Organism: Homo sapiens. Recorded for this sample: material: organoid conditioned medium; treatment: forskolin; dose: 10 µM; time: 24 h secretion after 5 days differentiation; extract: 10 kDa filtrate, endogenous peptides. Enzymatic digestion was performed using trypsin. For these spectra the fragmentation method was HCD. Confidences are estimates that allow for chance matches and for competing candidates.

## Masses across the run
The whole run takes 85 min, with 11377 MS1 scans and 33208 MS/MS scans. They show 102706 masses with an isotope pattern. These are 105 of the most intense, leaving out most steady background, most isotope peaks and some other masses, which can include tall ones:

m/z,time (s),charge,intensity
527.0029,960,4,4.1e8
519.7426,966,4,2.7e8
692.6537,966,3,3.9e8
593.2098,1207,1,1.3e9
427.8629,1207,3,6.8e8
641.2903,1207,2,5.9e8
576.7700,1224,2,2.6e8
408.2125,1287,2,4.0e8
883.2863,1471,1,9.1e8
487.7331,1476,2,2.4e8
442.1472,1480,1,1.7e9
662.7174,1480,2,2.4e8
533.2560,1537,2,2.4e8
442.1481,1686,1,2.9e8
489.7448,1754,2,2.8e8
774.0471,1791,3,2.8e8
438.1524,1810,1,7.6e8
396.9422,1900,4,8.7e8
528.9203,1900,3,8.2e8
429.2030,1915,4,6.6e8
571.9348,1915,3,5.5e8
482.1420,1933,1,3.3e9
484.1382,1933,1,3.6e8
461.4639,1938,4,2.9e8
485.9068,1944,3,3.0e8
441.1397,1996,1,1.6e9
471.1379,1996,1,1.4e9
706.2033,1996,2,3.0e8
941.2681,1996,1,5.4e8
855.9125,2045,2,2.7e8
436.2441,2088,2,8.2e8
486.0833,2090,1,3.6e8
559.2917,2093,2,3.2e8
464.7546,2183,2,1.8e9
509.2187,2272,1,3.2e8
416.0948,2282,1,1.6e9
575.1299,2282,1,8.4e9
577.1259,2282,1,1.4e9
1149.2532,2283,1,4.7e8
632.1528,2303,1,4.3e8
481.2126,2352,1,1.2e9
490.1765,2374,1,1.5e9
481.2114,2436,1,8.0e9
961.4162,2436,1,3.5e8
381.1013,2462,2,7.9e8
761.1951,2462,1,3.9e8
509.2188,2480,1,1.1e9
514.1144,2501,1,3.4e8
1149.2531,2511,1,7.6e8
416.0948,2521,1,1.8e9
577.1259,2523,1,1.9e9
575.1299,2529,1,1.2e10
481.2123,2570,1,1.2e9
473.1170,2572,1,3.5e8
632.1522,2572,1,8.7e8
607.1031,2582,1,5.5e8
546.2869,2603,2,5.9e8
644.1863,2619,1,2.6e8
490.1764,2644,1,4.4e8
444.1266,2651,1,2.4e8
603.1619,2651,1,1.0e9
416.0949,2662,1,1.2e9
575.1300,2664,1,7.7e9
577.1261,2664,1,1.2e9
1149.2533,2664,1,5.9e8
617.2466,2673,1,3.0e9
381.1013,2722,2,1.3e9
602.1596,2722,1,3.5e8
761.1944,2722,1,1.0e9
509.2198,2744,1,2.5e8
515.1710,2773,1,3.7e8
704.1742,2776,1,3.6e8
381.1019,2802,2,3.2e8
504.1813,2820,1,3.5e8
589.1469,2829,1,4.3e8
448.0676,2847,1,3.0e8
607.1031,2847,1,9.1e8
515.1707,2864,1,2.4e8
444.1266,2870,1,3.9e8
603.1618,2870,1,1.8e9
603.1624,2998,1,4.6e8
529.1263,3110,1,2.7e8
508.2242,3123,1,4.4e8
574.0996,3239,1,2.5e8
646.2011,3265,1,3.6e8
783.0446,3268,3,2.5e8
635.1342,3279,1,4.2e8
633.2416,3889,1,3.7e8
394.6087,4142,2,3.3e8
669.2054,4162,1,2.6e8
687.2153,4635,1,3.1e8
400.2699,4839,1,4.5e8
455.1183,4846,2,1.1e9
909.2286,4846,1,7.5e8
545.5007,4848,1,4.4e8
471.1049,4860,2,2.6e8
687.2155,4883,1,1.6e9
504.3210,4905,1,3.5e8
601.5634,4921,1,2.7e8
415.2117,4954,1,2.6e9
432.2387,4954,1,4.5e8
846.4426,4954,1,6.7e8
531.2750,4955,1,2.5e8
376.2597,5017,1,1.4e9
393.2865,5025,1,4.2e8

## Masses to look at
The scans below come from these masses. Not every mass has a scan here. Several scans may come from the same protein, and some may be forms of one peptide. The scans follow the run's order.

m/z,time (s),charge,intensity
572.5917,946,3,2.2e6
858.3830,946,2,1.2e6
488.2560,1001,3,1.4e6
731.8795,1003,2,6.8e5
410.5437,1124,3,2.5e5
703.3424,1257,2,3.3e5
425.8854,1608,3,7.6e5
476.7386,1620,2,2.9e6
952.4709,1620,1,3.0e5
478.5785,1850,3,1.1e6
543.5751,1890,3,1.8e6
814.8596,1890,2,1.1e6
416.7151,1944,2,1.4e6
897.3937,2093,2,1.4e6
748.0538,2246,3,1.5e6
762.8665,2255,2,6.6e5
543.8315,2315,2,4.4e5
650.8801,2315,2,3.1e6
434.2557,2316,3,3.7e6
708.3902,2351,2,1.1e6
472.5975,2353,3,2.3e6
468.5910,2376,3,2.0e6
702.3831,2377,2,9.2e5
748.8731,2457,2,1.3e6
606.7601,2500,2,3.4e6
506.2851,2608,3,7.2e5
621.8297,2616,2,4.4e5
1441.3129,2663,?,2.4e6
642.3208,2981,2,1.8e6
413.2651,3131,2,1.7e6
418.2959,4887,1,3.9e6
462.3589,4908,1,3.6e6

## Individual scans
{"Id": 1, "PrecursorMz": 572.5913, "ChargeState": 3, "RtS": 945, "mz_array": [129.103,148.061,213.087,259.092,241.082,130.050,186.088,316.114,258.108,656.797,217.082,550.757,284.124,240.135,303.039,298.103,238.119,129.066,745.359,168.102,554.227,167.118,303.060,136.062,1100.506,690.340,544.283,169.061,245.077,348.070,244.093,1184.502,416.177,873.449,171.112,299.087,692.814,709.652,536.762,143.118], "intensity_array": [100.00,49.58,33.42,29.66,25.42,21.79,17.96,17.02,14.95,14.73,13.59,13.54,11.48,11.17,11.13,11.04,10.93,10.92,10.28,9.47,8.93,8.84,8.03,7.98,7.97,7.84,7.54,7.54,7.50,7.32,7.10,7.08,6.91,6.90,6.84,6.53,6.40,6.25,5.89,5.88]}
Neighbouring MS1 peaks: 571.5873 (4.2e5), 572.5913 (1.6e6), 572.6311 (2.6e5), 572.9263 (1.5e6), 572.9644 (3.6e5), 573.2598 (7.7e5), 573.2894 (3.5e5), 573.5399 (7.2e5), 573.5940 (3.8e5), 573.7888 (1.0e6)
Putative peptide: KGDDQSRQGGAPDAGQE
Reliability: strong
Close rivals: none
Source protein: T-complex protein 1 subunit gamma (CCT3, P49368)
What each peak is:
* 130.050 = y1-H2O
* 148.061 = y1
* 186.088 = internal GGA
* 244.093 = internal DAG
* 258.108 = y2-H2O
* 259.092 = y2-NH3
* 284.124 = b3-NH3
* 316.114 = y3-NH3
* 416.177 = b4
* 550.757 = b11++
* 656.797 = b13++
* 1100.506 = b11

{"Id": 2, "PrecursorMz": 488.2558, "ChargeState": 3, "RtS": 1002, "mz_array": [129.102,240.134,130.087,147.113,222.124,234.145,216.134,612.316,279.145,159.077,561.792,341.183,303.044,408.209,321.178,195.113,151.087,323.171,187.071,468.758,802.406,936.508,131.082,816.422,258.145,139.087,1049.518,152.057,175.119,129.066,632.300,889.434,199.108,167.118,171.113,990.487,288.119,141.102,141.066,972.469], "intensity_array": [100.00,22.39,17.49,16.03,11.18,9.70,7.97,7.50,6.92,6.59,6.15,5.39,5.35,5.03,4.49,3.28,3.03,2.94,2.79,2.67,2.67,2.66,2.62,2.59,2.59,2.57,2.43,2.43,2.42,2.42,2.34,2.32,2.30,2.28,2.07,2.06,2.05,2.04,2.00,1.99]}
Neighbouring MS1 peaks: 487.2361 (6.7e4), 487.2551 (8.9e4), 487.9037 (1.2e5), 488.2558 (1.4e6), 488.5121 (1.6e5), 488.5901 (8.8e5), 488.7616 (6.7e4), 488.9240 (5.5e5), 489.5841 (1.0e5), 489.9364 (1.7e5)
Putative peptide: [Gln->pyro-Glu]-QKTGETSRALSSSK
Reliability: very strong
Close rivals: none
Source protein: Activated RNA polymerase II transcriptional coactivator p15 (SUB1, P53999)
What each peak is:
* 129.102 = y1-H2O
* 130.087 = y1-NH3
* 131.082 = internal TG-CO
* 141.066 = internal TG-H2O
* 147.113 = y1
* 159.077 = internal TG
* 187.071 = internal GE
* 216.134 = y2-H2O
* 222.124 = b2-H2O
* 234.145 = y2
* 240.134 = b2
* 288.119 = internal TGE
* 321.178 = y3
* 323.171 = b3-H2O
* 341.183 = b3
* 408.209 = y4
* 468.758 = y9++
* 561.792 = y11++
* 612.316 = y12++
* 936.508 = y9

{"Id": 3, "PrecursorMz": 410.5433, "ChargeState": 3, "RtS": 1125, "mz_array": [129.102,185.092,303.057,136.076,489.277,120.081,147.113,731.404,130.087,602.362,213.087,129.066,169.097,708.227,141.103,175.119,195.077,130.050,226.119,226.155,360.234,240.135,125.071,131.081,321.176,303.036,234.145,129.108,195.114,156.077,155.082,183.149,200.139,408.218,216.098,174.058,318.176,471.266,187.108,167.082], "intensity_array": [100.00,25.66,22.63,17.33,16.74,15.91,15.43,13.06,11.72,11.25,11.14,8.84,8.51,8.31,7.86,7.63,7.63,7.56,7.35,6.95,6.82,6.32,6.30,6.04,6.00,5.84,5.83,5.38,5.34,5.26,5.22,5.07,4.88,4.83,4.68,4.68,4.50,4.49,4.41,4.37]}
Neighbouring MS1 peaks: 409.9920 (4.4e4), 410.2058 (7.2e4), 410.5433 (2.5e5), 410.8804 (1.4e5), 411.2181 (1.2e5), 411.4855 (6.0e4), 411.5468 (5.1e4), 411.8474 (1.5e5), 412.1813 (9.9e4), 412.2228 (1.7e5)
Putative peptide: DPASQEIERGK
Reliability: very strong
Close rivals: none
Source protein: Aconitate hydratase, mitochondrial (ACO2, Q99798)
What each peak is:
* 129.102 = y1-H2O
* 130.087 = y1-NH3
* 147.113 = y1
* 185.092 = a2
* 187.108 = y2-NH3
* 195.077 = b2-H2O
* 213.087 = b2
* 360.234 = y3
* 471.266 = y4-H2O
* 489.277 = y4
* 602.362 = y5
* 731.404 = y6

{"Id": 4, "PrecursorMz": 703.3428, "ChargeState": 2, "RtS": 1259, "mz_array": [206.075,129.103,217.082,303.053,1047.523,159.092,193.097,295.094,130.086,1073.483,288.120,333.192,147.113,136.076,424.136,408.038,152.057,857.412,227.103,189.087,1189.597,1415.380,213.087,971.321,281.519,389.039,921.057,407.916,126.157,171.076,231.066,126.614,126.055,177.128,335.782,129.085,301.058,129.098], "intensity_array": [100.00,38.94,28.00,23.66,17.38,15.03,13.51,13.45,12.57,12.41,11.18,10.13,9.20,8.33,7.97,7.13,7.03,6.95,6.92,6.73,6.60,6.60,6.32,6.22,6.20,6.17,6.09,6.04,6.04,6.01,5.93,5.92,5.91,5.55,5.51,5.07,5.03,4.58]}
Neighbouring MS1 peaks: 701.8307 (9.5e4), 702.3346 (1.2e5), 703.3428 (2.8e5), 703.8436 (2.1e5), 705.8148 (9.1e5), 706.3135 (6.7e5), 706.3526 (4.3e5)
Putative peptide: SEAATAQREEWK
Reliability: strong
Close rivals: none
Source protein: Heterogeneous nuclear ribonucleoprotein D0 (HNRNPD, Q14103)
What each peak is:
* 129.103 = y1-H2O
* 130.086 = y1-NH3
* 147.113 = y1
* 159.092 = W immonium
* 189.087 = a2
* 217.082 = b2
* 288.120 = b3
* 333.192 = y2
* 1047.523 = y8
* 1073.483 = b10
* 1189.597 = y10

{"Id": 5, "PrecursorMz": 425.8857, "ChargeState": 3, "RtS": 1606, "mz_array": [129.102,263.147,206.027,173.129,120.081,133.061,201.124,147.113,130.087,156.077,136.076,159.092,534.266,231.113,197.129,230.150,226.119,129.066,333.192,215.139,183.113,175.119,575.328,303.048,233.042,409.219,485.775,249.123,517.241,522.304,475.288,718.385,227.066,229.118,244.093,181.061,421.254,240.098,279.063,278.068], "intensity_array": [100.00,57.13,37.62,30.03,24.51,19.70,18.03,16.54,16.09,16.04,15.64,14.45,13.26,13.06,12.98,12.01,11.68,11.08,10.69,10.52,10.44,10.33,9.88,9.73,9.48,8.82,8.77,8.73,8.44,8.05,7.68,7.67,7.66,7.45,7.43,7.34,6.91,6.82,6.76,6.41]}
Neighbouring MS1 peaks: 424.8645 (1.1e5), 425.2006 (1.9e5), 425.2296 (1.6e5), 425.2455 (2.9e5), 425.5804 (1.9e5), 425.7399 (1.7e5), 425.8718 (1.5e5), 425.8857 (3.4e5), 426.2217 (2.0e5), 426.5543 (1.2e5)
Putative peptide: DQQESLNKWK
Reliability: moderate
Close rivals: none
Source protein: Lupus La protein (SSB, P05455), if the peptide is right
What each peak is:
* 129.102 = y1-H2O
* 130.087 = y1-NH3
* 147.113 = y1
* 159.092 = W immonium
* 227.066 = b2-NH3
* 244.093 = b2
* 333.192 = y2
* 575.328 = y4

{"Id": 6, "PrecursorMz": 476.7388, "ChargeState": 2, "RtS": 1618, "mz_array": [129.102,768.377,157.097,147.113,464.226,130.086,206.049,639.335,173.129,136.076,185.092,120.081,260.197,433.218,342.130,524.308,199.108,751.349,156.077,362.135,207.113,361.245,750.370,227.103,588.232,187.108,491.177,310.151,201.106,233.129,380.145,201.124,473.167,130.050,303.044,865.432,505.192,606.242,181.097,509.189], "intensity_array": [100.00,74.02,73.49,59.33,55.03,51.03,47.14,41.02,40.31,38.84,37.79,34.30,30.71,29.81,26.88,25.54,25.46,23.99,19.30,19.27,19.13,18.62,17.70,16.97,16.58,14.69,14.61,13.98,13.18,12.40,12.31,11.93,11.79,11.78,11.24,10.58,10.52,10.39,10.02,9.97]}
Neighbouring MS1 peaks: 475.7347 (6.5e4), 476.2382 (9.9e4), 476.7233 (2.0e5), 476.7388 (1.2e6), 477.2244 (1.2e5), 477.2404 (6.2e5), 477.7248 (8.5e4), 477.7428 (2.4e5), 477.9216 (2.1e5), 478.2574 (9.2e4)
Putative peptide: SPEDYTLK
Reliability: very strong
Close rivals: none
Source protein: Cathepsin D (CTSD, P07339)
What each peak is:
* 129.102 = y1-H2O
* 130.086 = y1-NH3
* 136.076 = Y immonium
* 147.113 = y1
* 157.097 = a2
* 185.092 = b2
* 199.108 = internal PE-CO
* 227.103 = internal PE
* 260.197 = y2
* 342.130 = internal PED
* 361.245 = y3
* 362.135 = internal DYT-H2O
* 380.145 = internal DYT
* 433.218 = y7++
* 505.192 = internal PEDY
* 509.189 = internal EDYT
* 524.308 = y4
* 606.242 = internal PEDYT
* 639.335 = y5
* 750.370 = y6-H2O
* 751.349 = y6-NH3
* 768.377 = y6
* 865.432 = y7

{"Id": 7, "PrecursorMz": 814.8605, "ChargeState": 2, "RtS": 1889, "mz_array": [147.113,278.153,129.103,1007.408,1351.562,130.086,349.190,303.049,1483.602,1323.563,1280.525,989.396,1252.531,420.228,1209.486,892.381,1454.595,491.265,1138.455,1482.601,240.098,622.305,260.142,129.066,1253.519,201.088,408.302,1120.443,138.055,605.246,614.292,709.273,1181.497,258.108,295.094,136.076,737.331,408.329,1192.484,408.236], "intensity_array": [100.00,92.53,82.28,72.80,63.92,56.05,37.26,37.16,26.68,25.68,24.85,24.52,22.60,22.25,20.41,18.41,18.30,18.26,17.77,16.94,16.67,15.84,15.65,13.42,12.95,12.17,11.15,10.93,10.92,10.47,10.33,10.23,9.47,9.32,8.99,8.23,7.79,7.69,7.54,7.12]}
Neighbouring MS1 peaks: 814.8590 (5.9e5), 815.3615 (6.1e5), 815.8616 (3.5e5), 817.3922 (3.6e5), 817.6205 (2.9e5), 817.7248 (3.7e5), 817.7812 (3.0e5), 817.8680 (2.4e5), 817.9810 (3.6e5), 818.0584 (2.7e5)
Putative peptide: EQAERYDDMAAAMK
Reliability: very strong
Close rivals: none
Source protein: 14-3-3 protein gamma (YWHAG, P61981) (or a close relative)
What each peak is:
* 129.103 = y1-H2O
* 130.086 = y1-NH3
* 136.076 = Y immonium
* 147.113 = y1
* 201.088 = internal AE
* 240.098 = b2-H2O
* 258.108 = b2
* 260.142 = y2-H2O
* 278.153 = y2
* 349.190 = y3
* 420.228 = y4
* 491.265 = y5
* 605.246 = b10++
* 614.292 = b5
* 622.305 = y6
* 737.331 = y7
* 892.381 = b7
* 989.396 = b8-H2O
* 1007.408 = b8
* 1120.443 = b9-H2O
* 1138.455 = b9
* 1181.497 = a10
* 1209.486 = b10
* 1252.531 = a11
* 1280.525 = b11
* 1323.563 = a12
* 1351.562 = b12
* 1482.601 = b13
* 1483.602 = b13 M+1

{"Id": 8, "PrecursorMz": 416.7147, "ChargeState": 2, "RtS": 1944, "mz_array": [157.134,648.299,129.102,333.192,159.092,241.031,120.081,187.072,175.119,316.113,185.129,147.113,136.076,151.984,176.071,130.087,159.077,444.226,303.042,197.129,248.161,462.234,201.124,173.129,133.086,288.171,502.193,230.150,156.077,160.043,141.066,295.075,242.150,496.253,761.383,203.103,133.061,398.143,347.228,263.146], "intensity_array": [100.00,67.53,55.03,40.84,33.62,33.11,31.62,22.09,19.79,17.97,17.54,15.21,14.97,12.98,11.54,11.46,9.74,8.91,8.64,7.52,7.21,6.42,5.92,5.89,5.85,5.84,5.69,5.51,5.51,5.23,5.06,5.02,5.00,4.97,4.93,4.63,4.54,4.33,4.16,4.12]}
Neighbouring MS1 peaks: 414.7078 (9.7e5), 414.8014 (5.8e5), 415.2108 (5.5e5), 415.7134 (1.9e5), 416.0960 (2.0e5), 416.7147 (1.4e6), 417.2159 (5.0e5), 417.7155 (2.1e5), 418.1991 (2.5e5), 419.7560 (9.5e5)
Putative peptide: ALGEEWK
Reliability: very strong
Close rivals: none
Source protein: Small ribosomal subunit protein eS6 (RPS6, P62753)
What each peak is:
* 129.102 = y1-H2O
* 130.087 = y1-NH3
* 147.113 = y1
* 157.134 = a2
* 159.077 = internal GE-CO
* 159.092 = W immonium
* 185.129 = b2
* 187.072 = internal GE
* 242.150 = b3
* 316.113 = internal GEE
* 333.192 = y2
* 444.226 = y3-H2O
* 462.234 = y3
* 502.193 = internal GEEW
* 648.299 = y5
* 761.383 = y6

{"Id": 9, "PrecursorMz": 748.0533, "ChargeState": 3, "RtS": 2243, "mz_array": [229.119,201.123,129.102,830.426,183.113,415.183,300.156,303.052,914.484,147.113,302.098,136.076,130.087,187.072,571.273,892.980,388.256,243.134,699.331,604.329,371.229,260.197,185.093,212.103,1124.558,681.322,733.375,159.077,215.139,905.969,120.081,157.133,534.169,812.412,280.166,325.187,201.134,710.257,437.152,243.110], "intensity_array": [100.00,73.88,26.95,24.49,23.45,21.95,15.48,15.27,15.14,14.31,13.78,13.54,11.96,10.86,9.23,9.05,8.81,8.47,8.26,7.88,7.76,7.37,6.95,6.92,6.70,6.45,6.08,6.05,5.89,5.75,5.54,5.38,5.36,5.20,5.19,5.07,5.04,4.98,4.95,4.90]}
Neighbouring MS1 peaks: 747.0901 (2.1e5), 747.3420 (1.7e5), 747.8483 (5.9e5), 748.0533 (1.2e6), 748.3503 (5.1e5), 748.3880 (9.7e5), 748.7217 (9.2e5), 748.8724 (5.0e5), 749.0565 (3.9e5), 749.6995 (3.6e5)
Putative peptide: LDADPSLQRVRQ[Deamidated]EESEQIK
Reliability: weak
Close rivals: LDADPSLQ[Deamidated]RVRQEESEQIK [weak]
Source protein: Keratin, type II cytoskeletal 7 (KRT7, P08729) (or a close relative)
What each peak is for the first candidate:
* 129.102 = y1-H2O
* 130.087 = y1-NH3
* 147.113 = y1
* 159.077 = internal DA-CO
* 185.093 = internal PS
* 187.072 = internal DA
* 201.123 = a2
* 229.119 = b2
* 260.197 = y2
* 300.156 = b3
* 302.098 = internal DAD
* 371.229 = y3-NH3
* 388.256 = y3
* 415.183 = b4
* 604.329 = y5
* 733.375 = y6
* 905.969 = y15-NH3++
* 914.484 = y15++

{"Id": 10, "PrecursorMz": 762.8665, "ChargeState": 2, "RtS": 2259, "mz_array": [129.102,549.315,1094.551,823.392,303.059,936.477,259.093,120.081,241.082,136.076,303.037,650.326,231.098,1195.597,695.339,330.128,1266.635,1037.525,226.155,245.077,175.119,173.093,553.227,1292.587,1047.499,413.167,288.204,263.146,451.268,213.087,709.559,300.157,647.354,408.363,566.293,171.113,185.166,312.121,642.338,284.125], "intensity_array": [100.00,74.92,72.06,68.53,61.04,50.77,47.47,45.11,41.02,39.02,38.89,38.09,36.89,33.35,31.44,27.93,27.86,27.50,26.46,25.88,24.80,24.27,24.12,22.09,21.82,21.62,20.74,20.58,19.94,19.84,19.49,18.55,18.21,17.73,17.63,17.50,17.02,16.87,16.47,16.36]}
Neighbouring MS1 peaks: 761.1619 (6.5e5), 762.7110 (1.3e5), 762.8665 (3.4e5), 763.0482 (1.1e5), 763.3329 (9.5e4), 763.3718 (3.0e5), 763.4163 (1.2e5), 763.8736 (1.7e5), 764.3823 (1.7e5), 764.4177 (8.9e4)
Putative peptide: EEATGTIQEDYLR
Reliability: very strong
Close rivals: none
Source protein: Myosin regulatory light chain 12A (MYL12A, P19105) (or a close relative)
What each peak is:
* 136.076 = Y immonium
* 173.093 = internal AT
* 175.119 = y1
* 231.098 = a2
* 241.082 = b2-H2O
* 245.077 = internal ED
* 259.093 = b2
* 288.204 = y2
* 312.121 = b3-H2O
* 330.128 = b3
* 413.167 = b4-H2O
* 451.268 = y3
* 566.293 = y4
* 695.339 = y5
* 823.392 = y6
* 936.477 = y7
* 1037.525 = y8
* 1094.551 = y9
* 1195.597 = y10
* 1266.635 = y11

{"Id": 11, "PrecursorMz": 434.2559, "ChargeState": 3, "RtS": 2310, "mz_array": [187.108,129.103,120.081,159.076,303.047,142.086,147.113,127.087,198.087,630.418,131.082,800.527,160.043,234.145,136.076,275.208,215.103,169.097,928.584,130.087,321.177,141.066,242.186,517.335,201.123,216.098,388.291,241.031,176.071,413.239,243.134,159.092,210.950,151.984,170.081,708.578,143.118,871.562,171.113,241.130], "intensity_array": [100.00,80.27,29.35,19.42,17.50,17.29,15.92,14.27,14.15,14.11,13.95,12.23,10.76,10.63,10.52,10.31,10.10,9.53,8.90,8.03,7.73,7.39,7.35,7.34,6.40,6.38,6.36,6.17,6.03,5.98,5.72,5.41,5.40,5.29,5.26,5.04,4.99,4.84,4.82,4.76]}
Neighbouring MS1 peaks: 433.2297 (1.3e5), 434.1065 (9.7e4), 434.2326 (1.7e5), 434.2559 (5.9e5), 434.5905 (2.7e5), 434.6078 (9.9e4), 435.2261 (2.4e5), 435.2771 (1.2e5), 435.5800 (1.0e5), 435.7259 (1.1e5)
Putative peptide: DVGTGAGLLEIKK
Reliability: very strong
Close rivals: none
Source protein: T-complex protein 1 subunit gamma (CCT3, P49368)
What each peak is:
* 129.103 = y1-H2O
* 130.087 = y1-NH3
* 147.113 = y1
* 187.108 = a2
* 198.087 = internal GTG-H2O
* 215.103 = b2
* 216.098 = internal GTG
* 275.208 = y2
* 388.291 = y3
* 413.239 = internal GLLE
* 517.335 = y4
* 630.418 = y5
* 800.527 = y7
* 871.562 = y8
* 928.584 = y9

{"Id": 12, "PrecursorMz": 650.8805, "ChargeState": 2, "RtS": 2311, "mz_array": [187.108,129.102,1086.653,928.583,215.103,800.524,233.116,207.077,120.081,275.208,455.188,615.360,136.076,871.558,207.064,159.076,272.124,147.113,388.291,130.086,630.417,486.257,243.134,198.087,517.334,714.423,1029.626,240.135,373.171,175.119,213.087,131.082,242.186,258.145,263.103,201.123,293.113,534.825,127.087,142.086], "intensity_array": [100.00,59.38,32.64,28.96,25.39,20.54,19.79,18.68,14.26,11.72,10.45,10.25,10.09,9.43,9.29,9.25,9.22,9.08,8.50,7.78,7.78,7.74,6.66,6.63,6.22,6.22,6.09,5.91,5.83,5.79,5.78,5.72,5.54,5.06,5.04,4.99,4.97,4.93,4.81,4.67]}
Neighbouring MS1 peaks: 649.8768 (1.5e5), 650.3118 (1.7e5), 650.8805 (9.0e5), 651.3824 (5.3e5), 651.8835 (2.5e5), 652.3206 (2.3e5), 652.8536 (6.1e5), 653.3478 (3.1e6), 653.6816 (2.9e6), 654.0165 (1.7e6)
Same neutral mass as scan 11, in a different charge state and at about the same time. Shared peaks include scan 11's y1, y2, y3, y4, y5, y7, y8 and y9.
Putative peptide: DVGTGAGLLEIKK
Reliability: very strong
Close rivals: none
Source protein: T-complex protein 1 subunit gamma (CCT3, P49368)
What each peak is:
* 129.102 = y1-H2O
* 130.086 = y1-NH3
* 131.082 = internal GT-CO
* 147.113 = y1
* 159.076 = internal GT
* 187.108 = a2
* 215.103 = b2
* 240.135 = internal VGT-H2O
* 242.186 = internal IK
* 243.134 = internal LE
* 258.145 = internal VGT
* 272.124 = b3
* 275.208 = y2
* 373.171 = b4
* 388.291 = y3
* 517.334 = y4
* 534.825 = y11-H2O++
* 630.417 = y5
* 800.524 = y7
* 871.558 = y8
* 928.583 = y9
* 1029.626 = y10
* 1086.653 = y11

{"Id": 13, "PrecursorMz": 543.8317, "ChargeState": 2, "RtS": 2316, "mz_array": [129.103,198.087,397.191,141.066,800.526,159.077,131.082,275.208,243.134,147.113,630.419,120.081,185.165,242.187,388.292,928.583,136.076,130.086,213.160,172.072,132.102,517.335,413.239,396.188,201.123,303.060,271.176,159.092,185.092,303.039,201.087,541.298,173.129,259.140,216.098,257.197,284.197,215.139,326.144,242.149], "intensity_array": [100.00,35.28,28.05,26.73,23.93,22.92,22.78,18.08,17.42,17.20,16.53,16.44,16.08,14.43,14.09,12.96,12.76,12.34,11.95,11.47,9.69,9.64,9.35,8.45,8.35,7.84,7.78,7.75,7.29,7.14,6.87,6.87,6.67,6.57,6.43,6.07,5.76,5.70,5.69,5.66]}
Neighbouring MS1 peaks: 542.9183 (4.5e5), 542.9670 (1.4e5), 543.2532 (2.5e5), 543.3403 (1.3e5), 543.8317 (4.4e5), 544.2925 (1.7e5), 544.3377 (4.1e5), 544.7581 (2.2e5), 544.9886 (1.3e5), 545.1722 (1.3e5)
Against scan 11, this peptide measures about 214.10 Da lighter. The two peak together, so the shorter may have broken off the longer in the ion source. The peaks in common include scan 11's y1, y2, y3, y4, y5, y7 and y9.
Putative peptide: GTGAGLLEIKK
Reliability: very strong
Close rivals: none
Source protein: T-complex protein 1 subunit gamma (CCT3, P49368)
What each peak is:
* 129.103 = y1-H2O
* 130.086 = y1-NH3
* 131.082 = a2
* 141.066 = b2-H2O
* 147.113 = y1
* 159.077 = b2
* 198.087 = b3-H2O
* 215.139 = internal LE-CO
* 216.098 = b3
* 242.149 = internal AGL
* 242.187 = internal IK
* 243.134 = internal LE
* 257.197 = y2-H2O
* 275.208 = y2
* 284.197 = internal GLL
* 326.144 = b5-H2O
* 388.292 = y3
* 413.239 = internal GLLE
* 517.335 = y4
* 630.419 = y5
* 800.526 = y7
* 928.583 = y9

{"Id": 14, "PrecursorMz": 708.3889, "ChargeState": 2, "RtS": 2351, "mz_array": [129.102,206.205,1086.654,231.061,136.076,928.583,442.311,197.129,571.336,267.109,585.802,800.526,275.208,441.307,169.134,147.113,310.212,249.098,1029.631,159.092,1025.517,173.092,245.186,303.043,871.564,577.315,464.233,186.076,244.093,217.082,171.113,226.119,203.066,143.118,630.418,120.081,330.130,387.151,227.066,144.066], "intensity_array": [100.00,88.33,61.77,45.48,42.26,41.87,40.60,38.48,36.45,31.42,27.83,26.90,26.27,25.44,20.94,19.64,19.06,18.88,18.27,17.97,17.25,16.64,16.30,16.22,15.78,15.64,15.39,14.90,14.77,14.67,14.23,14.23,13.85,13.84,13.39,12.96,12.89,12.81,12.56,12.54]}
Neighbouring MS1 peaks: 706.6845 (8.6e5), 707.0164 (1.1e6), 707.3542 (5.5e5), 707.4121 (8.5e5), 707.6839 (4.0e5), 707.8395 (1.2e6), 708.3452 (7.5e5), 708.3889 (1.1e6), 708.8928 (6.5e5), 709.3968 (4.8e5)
Relative to scan 12, the neutral mass is about 115.02 Da heavier. The peaks in common include scan 12's y1, y2, y5, y7, y8, y9, y10 and y11. Shifted by that mass: that scan's b3 to 387.151 (b4 here).
Putative peptide: DDVGTGAGLLEIKK
Reliability: strong
Close rivals: none
Source protein: T-complex protein 1 subunit gamma (CCT3, P49368)
What each peak is:
* 129.102 = y1-H2O
* 147.113 = y1
* 203.066 = a2
* 231.061 = b2
* 275.208 = y2
* 330.130 = b3
* 387.151 = b4
* 630.418 = y5
* 800.526 = y7
* 871.564 = y8
* 928.583 = y9
* 1029.631 = y10
* 1086.654 = y11

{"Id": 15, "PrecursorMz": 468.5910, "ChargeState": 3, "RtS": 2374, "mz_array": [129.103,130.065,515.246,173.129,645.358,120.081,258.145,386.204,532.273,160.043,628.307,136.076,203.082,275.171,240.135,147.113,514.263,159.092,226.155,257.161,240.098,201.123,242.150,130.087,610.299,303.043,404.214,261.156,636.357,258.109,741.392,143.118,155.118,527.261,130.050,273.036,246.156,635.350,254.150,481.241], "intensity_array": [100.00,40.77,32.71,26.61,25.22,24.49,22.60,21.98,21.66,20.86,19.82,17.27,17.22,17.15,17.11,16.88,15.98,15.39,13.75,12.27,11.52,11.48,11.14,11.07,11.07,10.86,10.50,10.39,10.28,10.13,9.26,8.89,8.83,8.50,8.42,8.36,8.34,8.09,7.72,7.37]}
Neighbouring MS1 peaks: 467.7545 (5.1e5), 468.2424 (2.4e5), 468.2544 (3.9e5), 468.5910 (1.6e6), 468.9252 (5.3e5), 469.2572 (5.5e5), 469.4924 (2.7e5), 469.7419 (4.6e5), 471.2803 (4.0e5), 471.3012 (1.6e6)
Putative peptide: ETKWTLLQEQK
Reliability: very strong
Close rivals: none
Source protein: Keratin, type II cytoskeletal 7 (KRT7, P08729) (or a close relative)
What each peak is:
* 129.103 = y1-H2O
* 130.087 = y1-NH3
* 147.113 = y1
* 159.092 = W immonium
* 257.161 = y2-H2O
* 258.145 = y2-NH3
* 275.171 = y2
* 386.204 = y3-H2O
* 404.214 = y3
* 514.263 = y4-H2O
* 515.246 = y4-NH3
* 527.261 = b4-H2O
* 532.273 = y4
* 628.307 = b5-H2O
* 645.358 = y5
* 741.392 = b6-H2O

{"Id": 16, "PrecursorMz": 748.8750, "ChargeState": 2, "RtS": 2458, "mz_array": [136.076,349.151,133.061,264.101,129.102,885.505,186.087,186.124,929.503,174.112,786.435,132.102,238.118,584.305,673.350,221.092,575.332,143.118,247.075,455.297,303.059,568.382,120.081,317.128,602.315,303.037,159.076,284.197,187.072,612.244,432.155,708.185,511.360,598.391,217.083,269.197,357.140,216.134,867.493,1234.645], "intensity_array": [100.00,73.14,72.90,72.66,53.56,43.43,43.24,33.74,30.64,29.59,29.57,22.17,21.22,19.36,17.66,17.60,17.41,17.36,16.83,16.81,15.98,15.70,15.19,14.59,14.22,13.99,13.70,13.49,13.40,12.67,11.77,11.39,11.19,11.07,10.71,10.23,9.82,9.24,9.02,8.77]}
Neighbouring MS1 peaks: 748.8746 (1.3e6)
Putative peptide: DATSKVALVYGQMN
Reliability: very strong
Close rivals: none
Source protein: ATP synthase F(1) complex subunit beta, mitochondrial (ATP5F1B, P06576)
What each peak is:
* 133.061 = y1
* 136.076 = Y immonium
* 159.076 = a2
* 186.087 = internal GQ
* 187.072 = b2
* 216.134 = internal SK
* 221.092 = internal YG
* 247.075 = y2-NH3
* 264.101 = y2
* 284.197 = internal VAL
* 317.128 = internal GQM
* 349.151 = internal YGQ
* 357.140 = b4-H2O
* 432.155 = y4-NH3
* 584.305 = b6-H2O
* 602.315 = b6
* 612.244 = y5
* 673.350 = b7
* 786.435 = b8
* 867.493 = b9-H2O
* 885.505 = b9

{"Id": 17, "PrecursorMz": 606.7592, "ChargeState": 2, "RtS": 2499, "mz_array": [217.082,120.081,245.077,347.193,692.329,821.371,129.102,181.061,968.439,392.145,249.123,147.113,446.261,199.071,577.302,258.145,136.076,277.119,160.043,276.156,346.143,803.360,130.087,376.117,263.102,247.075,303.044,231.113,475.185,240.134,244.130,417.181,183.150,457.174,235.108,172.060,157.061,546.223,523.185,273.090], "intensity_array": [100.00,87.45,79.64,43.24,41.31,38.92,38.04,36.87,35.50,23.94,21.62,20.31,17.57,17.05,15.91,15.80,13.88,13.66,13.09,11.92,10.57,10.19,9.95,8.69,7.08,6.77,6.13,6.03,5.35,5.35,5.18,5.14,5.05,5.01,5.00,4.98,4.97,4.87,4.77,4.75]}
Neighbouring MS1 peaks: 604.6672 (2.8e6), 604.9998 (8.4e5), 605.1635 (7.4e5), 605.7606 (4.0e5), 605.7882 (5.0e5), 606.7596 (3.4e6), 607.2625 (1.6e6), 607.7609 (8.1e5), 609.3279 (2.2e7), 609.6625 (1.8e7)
Putative peptide: DEFEDMVAEK
Reliability: very strong
Close rivals: none
Source protein: Large ribosomal subunit protein uL16 (RPL10, P27635)
What each peak is:
* 120.081 = F immonium
* 129.102 = y1-H2O
* 130.087 = y1-NH3
* 147.113 = y1
* 217.082 = a2
* 245.077 = b2
* 247.075 = internal DM
* 249.123 = internal EF-CO
* 258.145 = y2-H2O
* 276.156 = y2
* 277.119 = internal EF
* 346.143 = internal DMV
* 347.193 = y3
* 376.117 = internal EDM
* 392.145 = b3
* 417.181 = internal DMVA
* 446.261 = y4
* 475.185 = internal EDMV
* 523.185 = internal FEDM
* 577.302 = y5
* 692.329 = y6
* 803.360 = y7-H2O
* 821.371 = y7
* 968.439 = y8

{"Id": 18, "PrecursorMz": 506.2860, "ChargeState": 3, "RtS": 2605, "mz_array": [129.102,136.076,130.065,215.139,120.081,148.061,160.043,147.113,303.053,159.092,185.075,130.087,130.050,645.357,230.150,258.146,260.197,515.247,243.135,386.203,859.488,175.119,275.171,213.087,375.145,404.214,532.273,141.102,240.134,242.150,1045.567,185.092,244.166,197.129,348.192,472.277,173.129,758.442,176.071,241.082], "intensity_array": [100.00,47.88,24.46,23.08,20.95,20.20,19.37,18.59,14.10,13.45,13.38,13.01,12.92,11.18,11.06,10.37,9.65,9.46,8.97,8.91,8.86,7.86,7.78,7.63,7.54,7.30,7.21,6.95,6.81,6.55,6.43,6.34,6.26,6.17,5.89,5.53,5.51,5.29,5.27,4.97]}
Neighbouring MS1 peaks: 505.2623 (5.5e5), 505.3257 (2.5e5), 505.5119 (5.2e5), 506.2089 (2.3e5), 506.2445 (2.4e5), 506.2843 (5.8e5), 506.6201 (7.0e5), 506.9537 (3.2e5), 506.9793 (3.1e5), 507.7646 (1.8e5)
Relative to scan 15, this peptide measures about 113.09 Da heavier. The peaks in common include scan 15's y1, y2, y3, y4 and y5.
Putative peptide: LETKWTLLQEQK
Reliability: very strong
Close rivals: none
Source protein: Keratin, type II cytoskeletal 7 (KRT7, P08729) (or a close relative)
What each peak is:
* 129.102 = y1-H2O
* 130.087 = y1-NH3
* 147.113 = y1
* 159.092 = W immonium
* 215.139 = a2
* 243.135 = b2
* 258.146 = y2-NH3
* 275.171 = y2
* 386.203 = y3-H2O
* 404.214 = y3
* 472.277 = b4
* 515.247 = y4-NH3
* 532.273 = y4
* 645.357 = y5
* 758.442 = y6
* 859.488 = y7
* 1045.567 = y8

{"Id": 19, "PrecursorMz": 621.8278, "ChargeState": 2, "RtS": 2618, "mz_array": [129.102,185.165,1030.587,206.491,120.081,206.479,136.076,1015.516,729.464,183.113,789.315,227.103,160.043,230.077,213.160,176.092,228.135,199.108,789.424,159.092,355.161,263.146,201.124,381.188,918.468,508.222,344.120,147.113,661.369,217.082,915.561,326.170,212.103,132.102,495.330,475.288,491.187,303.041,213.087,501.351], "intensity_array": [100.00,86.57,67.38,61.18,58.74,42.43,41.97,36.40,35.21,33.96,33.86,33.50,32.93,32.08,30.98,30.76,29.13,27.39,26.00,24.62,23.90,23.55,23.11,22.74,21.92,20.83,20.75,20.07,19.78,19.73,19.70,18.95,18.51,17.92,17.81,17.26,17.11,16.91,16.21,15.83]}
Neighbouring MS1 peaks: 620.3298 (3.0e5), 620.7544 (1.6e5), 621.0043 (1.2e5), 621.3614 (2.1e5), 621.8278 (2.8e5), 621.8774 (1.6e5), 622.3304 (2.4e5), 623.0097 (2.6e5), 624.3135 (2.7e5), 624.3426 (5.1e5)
Putative peptide: LNPEQWSQLK
Reliability: very strong
Close rivals: none
Source protein: Activated RNA polymerase II transcriptional coactivator p15 (SUB1, P53999)
What each peak is:
* 129.102 = y1-H2O
* 147.113 = y1
* 159.092 = W immonium
* 228.135 = b2
* 475.288 = y4
* 661.369 = y5
* 789.424 = y6
* 918.468 = y7
* 1015.516 = y8

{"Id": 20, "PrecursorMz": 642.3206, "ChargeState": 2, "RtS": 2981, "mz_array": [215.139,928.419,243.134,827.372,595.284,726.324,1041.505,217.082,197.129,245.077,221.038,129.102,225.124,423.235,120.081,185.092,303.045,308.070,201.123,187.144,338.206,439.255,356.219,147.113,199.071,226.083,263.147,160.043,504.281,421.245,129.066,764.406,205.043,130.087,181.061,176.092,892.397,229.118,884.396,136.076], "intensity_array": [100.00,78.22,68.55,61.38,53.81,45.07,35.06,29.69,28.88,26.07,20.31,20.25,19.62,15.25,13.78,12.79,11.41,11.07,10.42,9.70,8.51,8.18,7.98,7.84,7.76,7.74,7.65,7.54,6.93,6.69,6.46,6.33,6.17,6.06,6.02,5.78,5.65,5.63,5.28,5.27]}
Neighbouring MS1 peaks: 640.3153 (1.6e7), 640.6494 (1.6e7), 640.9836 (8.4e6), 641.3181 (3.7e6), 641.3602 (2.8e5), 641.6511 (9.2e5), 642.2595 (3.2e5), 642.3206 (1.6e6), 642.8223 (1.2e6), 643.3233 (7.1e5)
Putative peptide: ELLTTMGDRFT
Reliability: very strong
Close rivals: none
Source protein: Myosin regulatory light chain 12A (MYL12A, P19105) (or a close relative)
What each peak is:
* 120.081 = F immonium
* 215.139 = a2
* 225.124 = b2-H2O
* 243.134 = b2
* 338.206 = b3-H2O
* 356.219 = b3
* 423.235 = y3
* 439.255 = b4-H2O
* 595.284 = y5
* 726.324 = y6
* 827.372 = y7
* 928.419 = y8
* 1041.505 = y9

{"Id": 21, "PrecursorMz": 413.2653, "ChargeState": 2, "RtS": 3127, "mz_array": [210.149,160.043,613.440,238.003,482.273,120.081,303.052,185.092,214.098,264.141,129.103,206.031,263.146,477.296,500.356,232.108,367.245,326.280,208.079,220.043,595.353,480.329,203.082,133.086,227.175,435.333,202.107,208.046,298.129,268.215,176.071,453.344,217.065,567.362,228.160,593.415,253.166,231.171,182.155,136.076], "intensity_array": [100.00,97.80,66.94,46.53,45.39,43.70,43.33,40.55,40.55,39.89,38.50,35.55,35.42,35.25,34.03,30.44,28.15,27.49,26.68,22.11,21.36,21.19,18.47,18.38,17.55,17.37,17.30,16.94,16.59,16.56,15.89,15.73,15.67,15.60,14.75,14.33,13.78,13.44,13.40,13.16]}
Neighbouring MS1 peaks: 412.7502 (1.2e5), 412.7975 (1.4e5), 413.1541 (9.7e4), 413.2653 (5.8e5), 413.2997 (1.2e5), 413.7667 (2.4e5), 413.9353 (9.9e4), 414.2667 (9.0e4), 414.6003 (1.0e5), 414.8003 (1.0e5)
Putative peptide: DPIRILV
Reliability: strong
Close rivals: none
Source protein: Eukaryotic initiation factor 4A-I (EIF4A1, P60842) (or a close relative)
What each peak is:
* 185.092 = a2
* 231.171 = y2
* 482.273 = b4
* 500.356 = y4
* 567.362 = a5
* 595.353 = b5
* 613.440 = y5

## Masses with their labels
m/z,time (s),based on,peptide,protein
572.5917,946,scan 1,KGDDQSRQGGAPDAGQE,CCT3
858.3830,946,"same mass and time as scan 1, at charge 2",KGDDQSRQGGAPDAGQE,CCT3
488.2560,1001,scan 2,[Gln->pyro-Glu]-QKTGETSRALSSSK,SUB1
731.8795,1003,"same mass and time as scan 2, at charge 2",[Gln->pyro-Glu]-QKTGETSRALSSSK,SUB1
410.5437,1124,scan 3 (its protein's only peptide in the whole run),DPASQEIERGK,ACO2 (rests on one peptide)
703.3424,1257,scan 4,SEAATAQREEWK,HNRNPD
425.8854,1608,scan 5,DQQESLNKWK (uncertain),"SSB, if the peptide is right"
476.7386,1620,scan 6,SPEDYTLK,CTSD
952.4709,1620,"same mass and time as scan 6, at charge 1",SPEDYTLK,CTSD
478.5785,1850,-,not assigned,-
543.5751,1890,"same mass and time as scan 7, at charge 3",EQAERYDDMAAAMK,YWHAG (or a close relative)
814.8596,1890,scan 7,EQAERYDDMAAAMK,YWHAG (or a close relative)
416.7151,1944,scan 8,ALGEEWK,RPS6
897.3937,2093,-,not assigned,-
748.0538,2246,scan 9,LDADPSLQRVRQ[Deamidated]EESEQIK (uncertain),KRT7 (or a close relative)
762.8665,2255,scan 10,EEATGTIQEDYLR,MYL12A (or a close relative)
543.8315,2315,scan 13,GTGAGLLEIKK,CCT3
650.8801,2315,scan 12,DVGTGAGLLEIKK,CCT3
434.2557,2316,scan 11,DVGTGAGLLEIKK,CCT3
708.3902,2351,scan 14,DDVGTGAGLLEIKK,CCT3
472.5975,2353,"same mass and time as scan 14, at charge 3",DDVGTGAGLLEIKK,CCT3
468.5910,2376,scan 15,ETKWTLLQEQK,KRT7 (or a close relative)
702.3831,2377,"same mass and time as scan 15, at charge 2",ETKWTLLQEQK,KRT7 (or a close relative)
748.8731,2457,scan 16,DATSKVALVYGQMN,ATP5F1B
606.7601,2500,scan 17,DEFEDMVAEK,RPL10
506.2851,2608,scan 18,LETKWTLLQEQK,KRT7 (or a close relative)
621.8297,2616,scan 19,LNPEQWSQLK,SUB1
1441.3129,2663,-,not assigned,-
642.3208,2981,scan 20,ELLTTMGDRFT,MYL12A (or a close relative)
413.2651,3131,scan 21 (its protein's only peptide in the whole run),DPIRILV,EIF4A1 (or a close relative) (rests on one peptide)
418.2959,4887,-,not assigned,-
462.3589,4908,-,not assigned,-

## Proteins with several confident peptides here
- Scans 1, 11, 12, 13 and 14: 4 peptides of T-complex protein 1 subunit gamma (CCT3, P49368). These scans cover residues 341-354 and 529-545 of its 545 residues.
- Scans 2 and 19: 2 peptides of Activated RNA polymerase II transcriptional coactivator p15 (SUB1, P53999). These scans cover residues 40-53 and 105-114 of its 127 residues.
- Scans 9, 15 and 18: 3 peptides of Keratin, type II cytoskeletal 7 (KRT7, P08729). These scans cover residues 78-96 and 119-130 of its 469 residues.
- Scans 10 and 20: 2 peptides of Myosin regulatory light chain 12A (MYL12A, P19105). These scans cover residues 111-134 of its 171 residues. Each could also come from a close relative.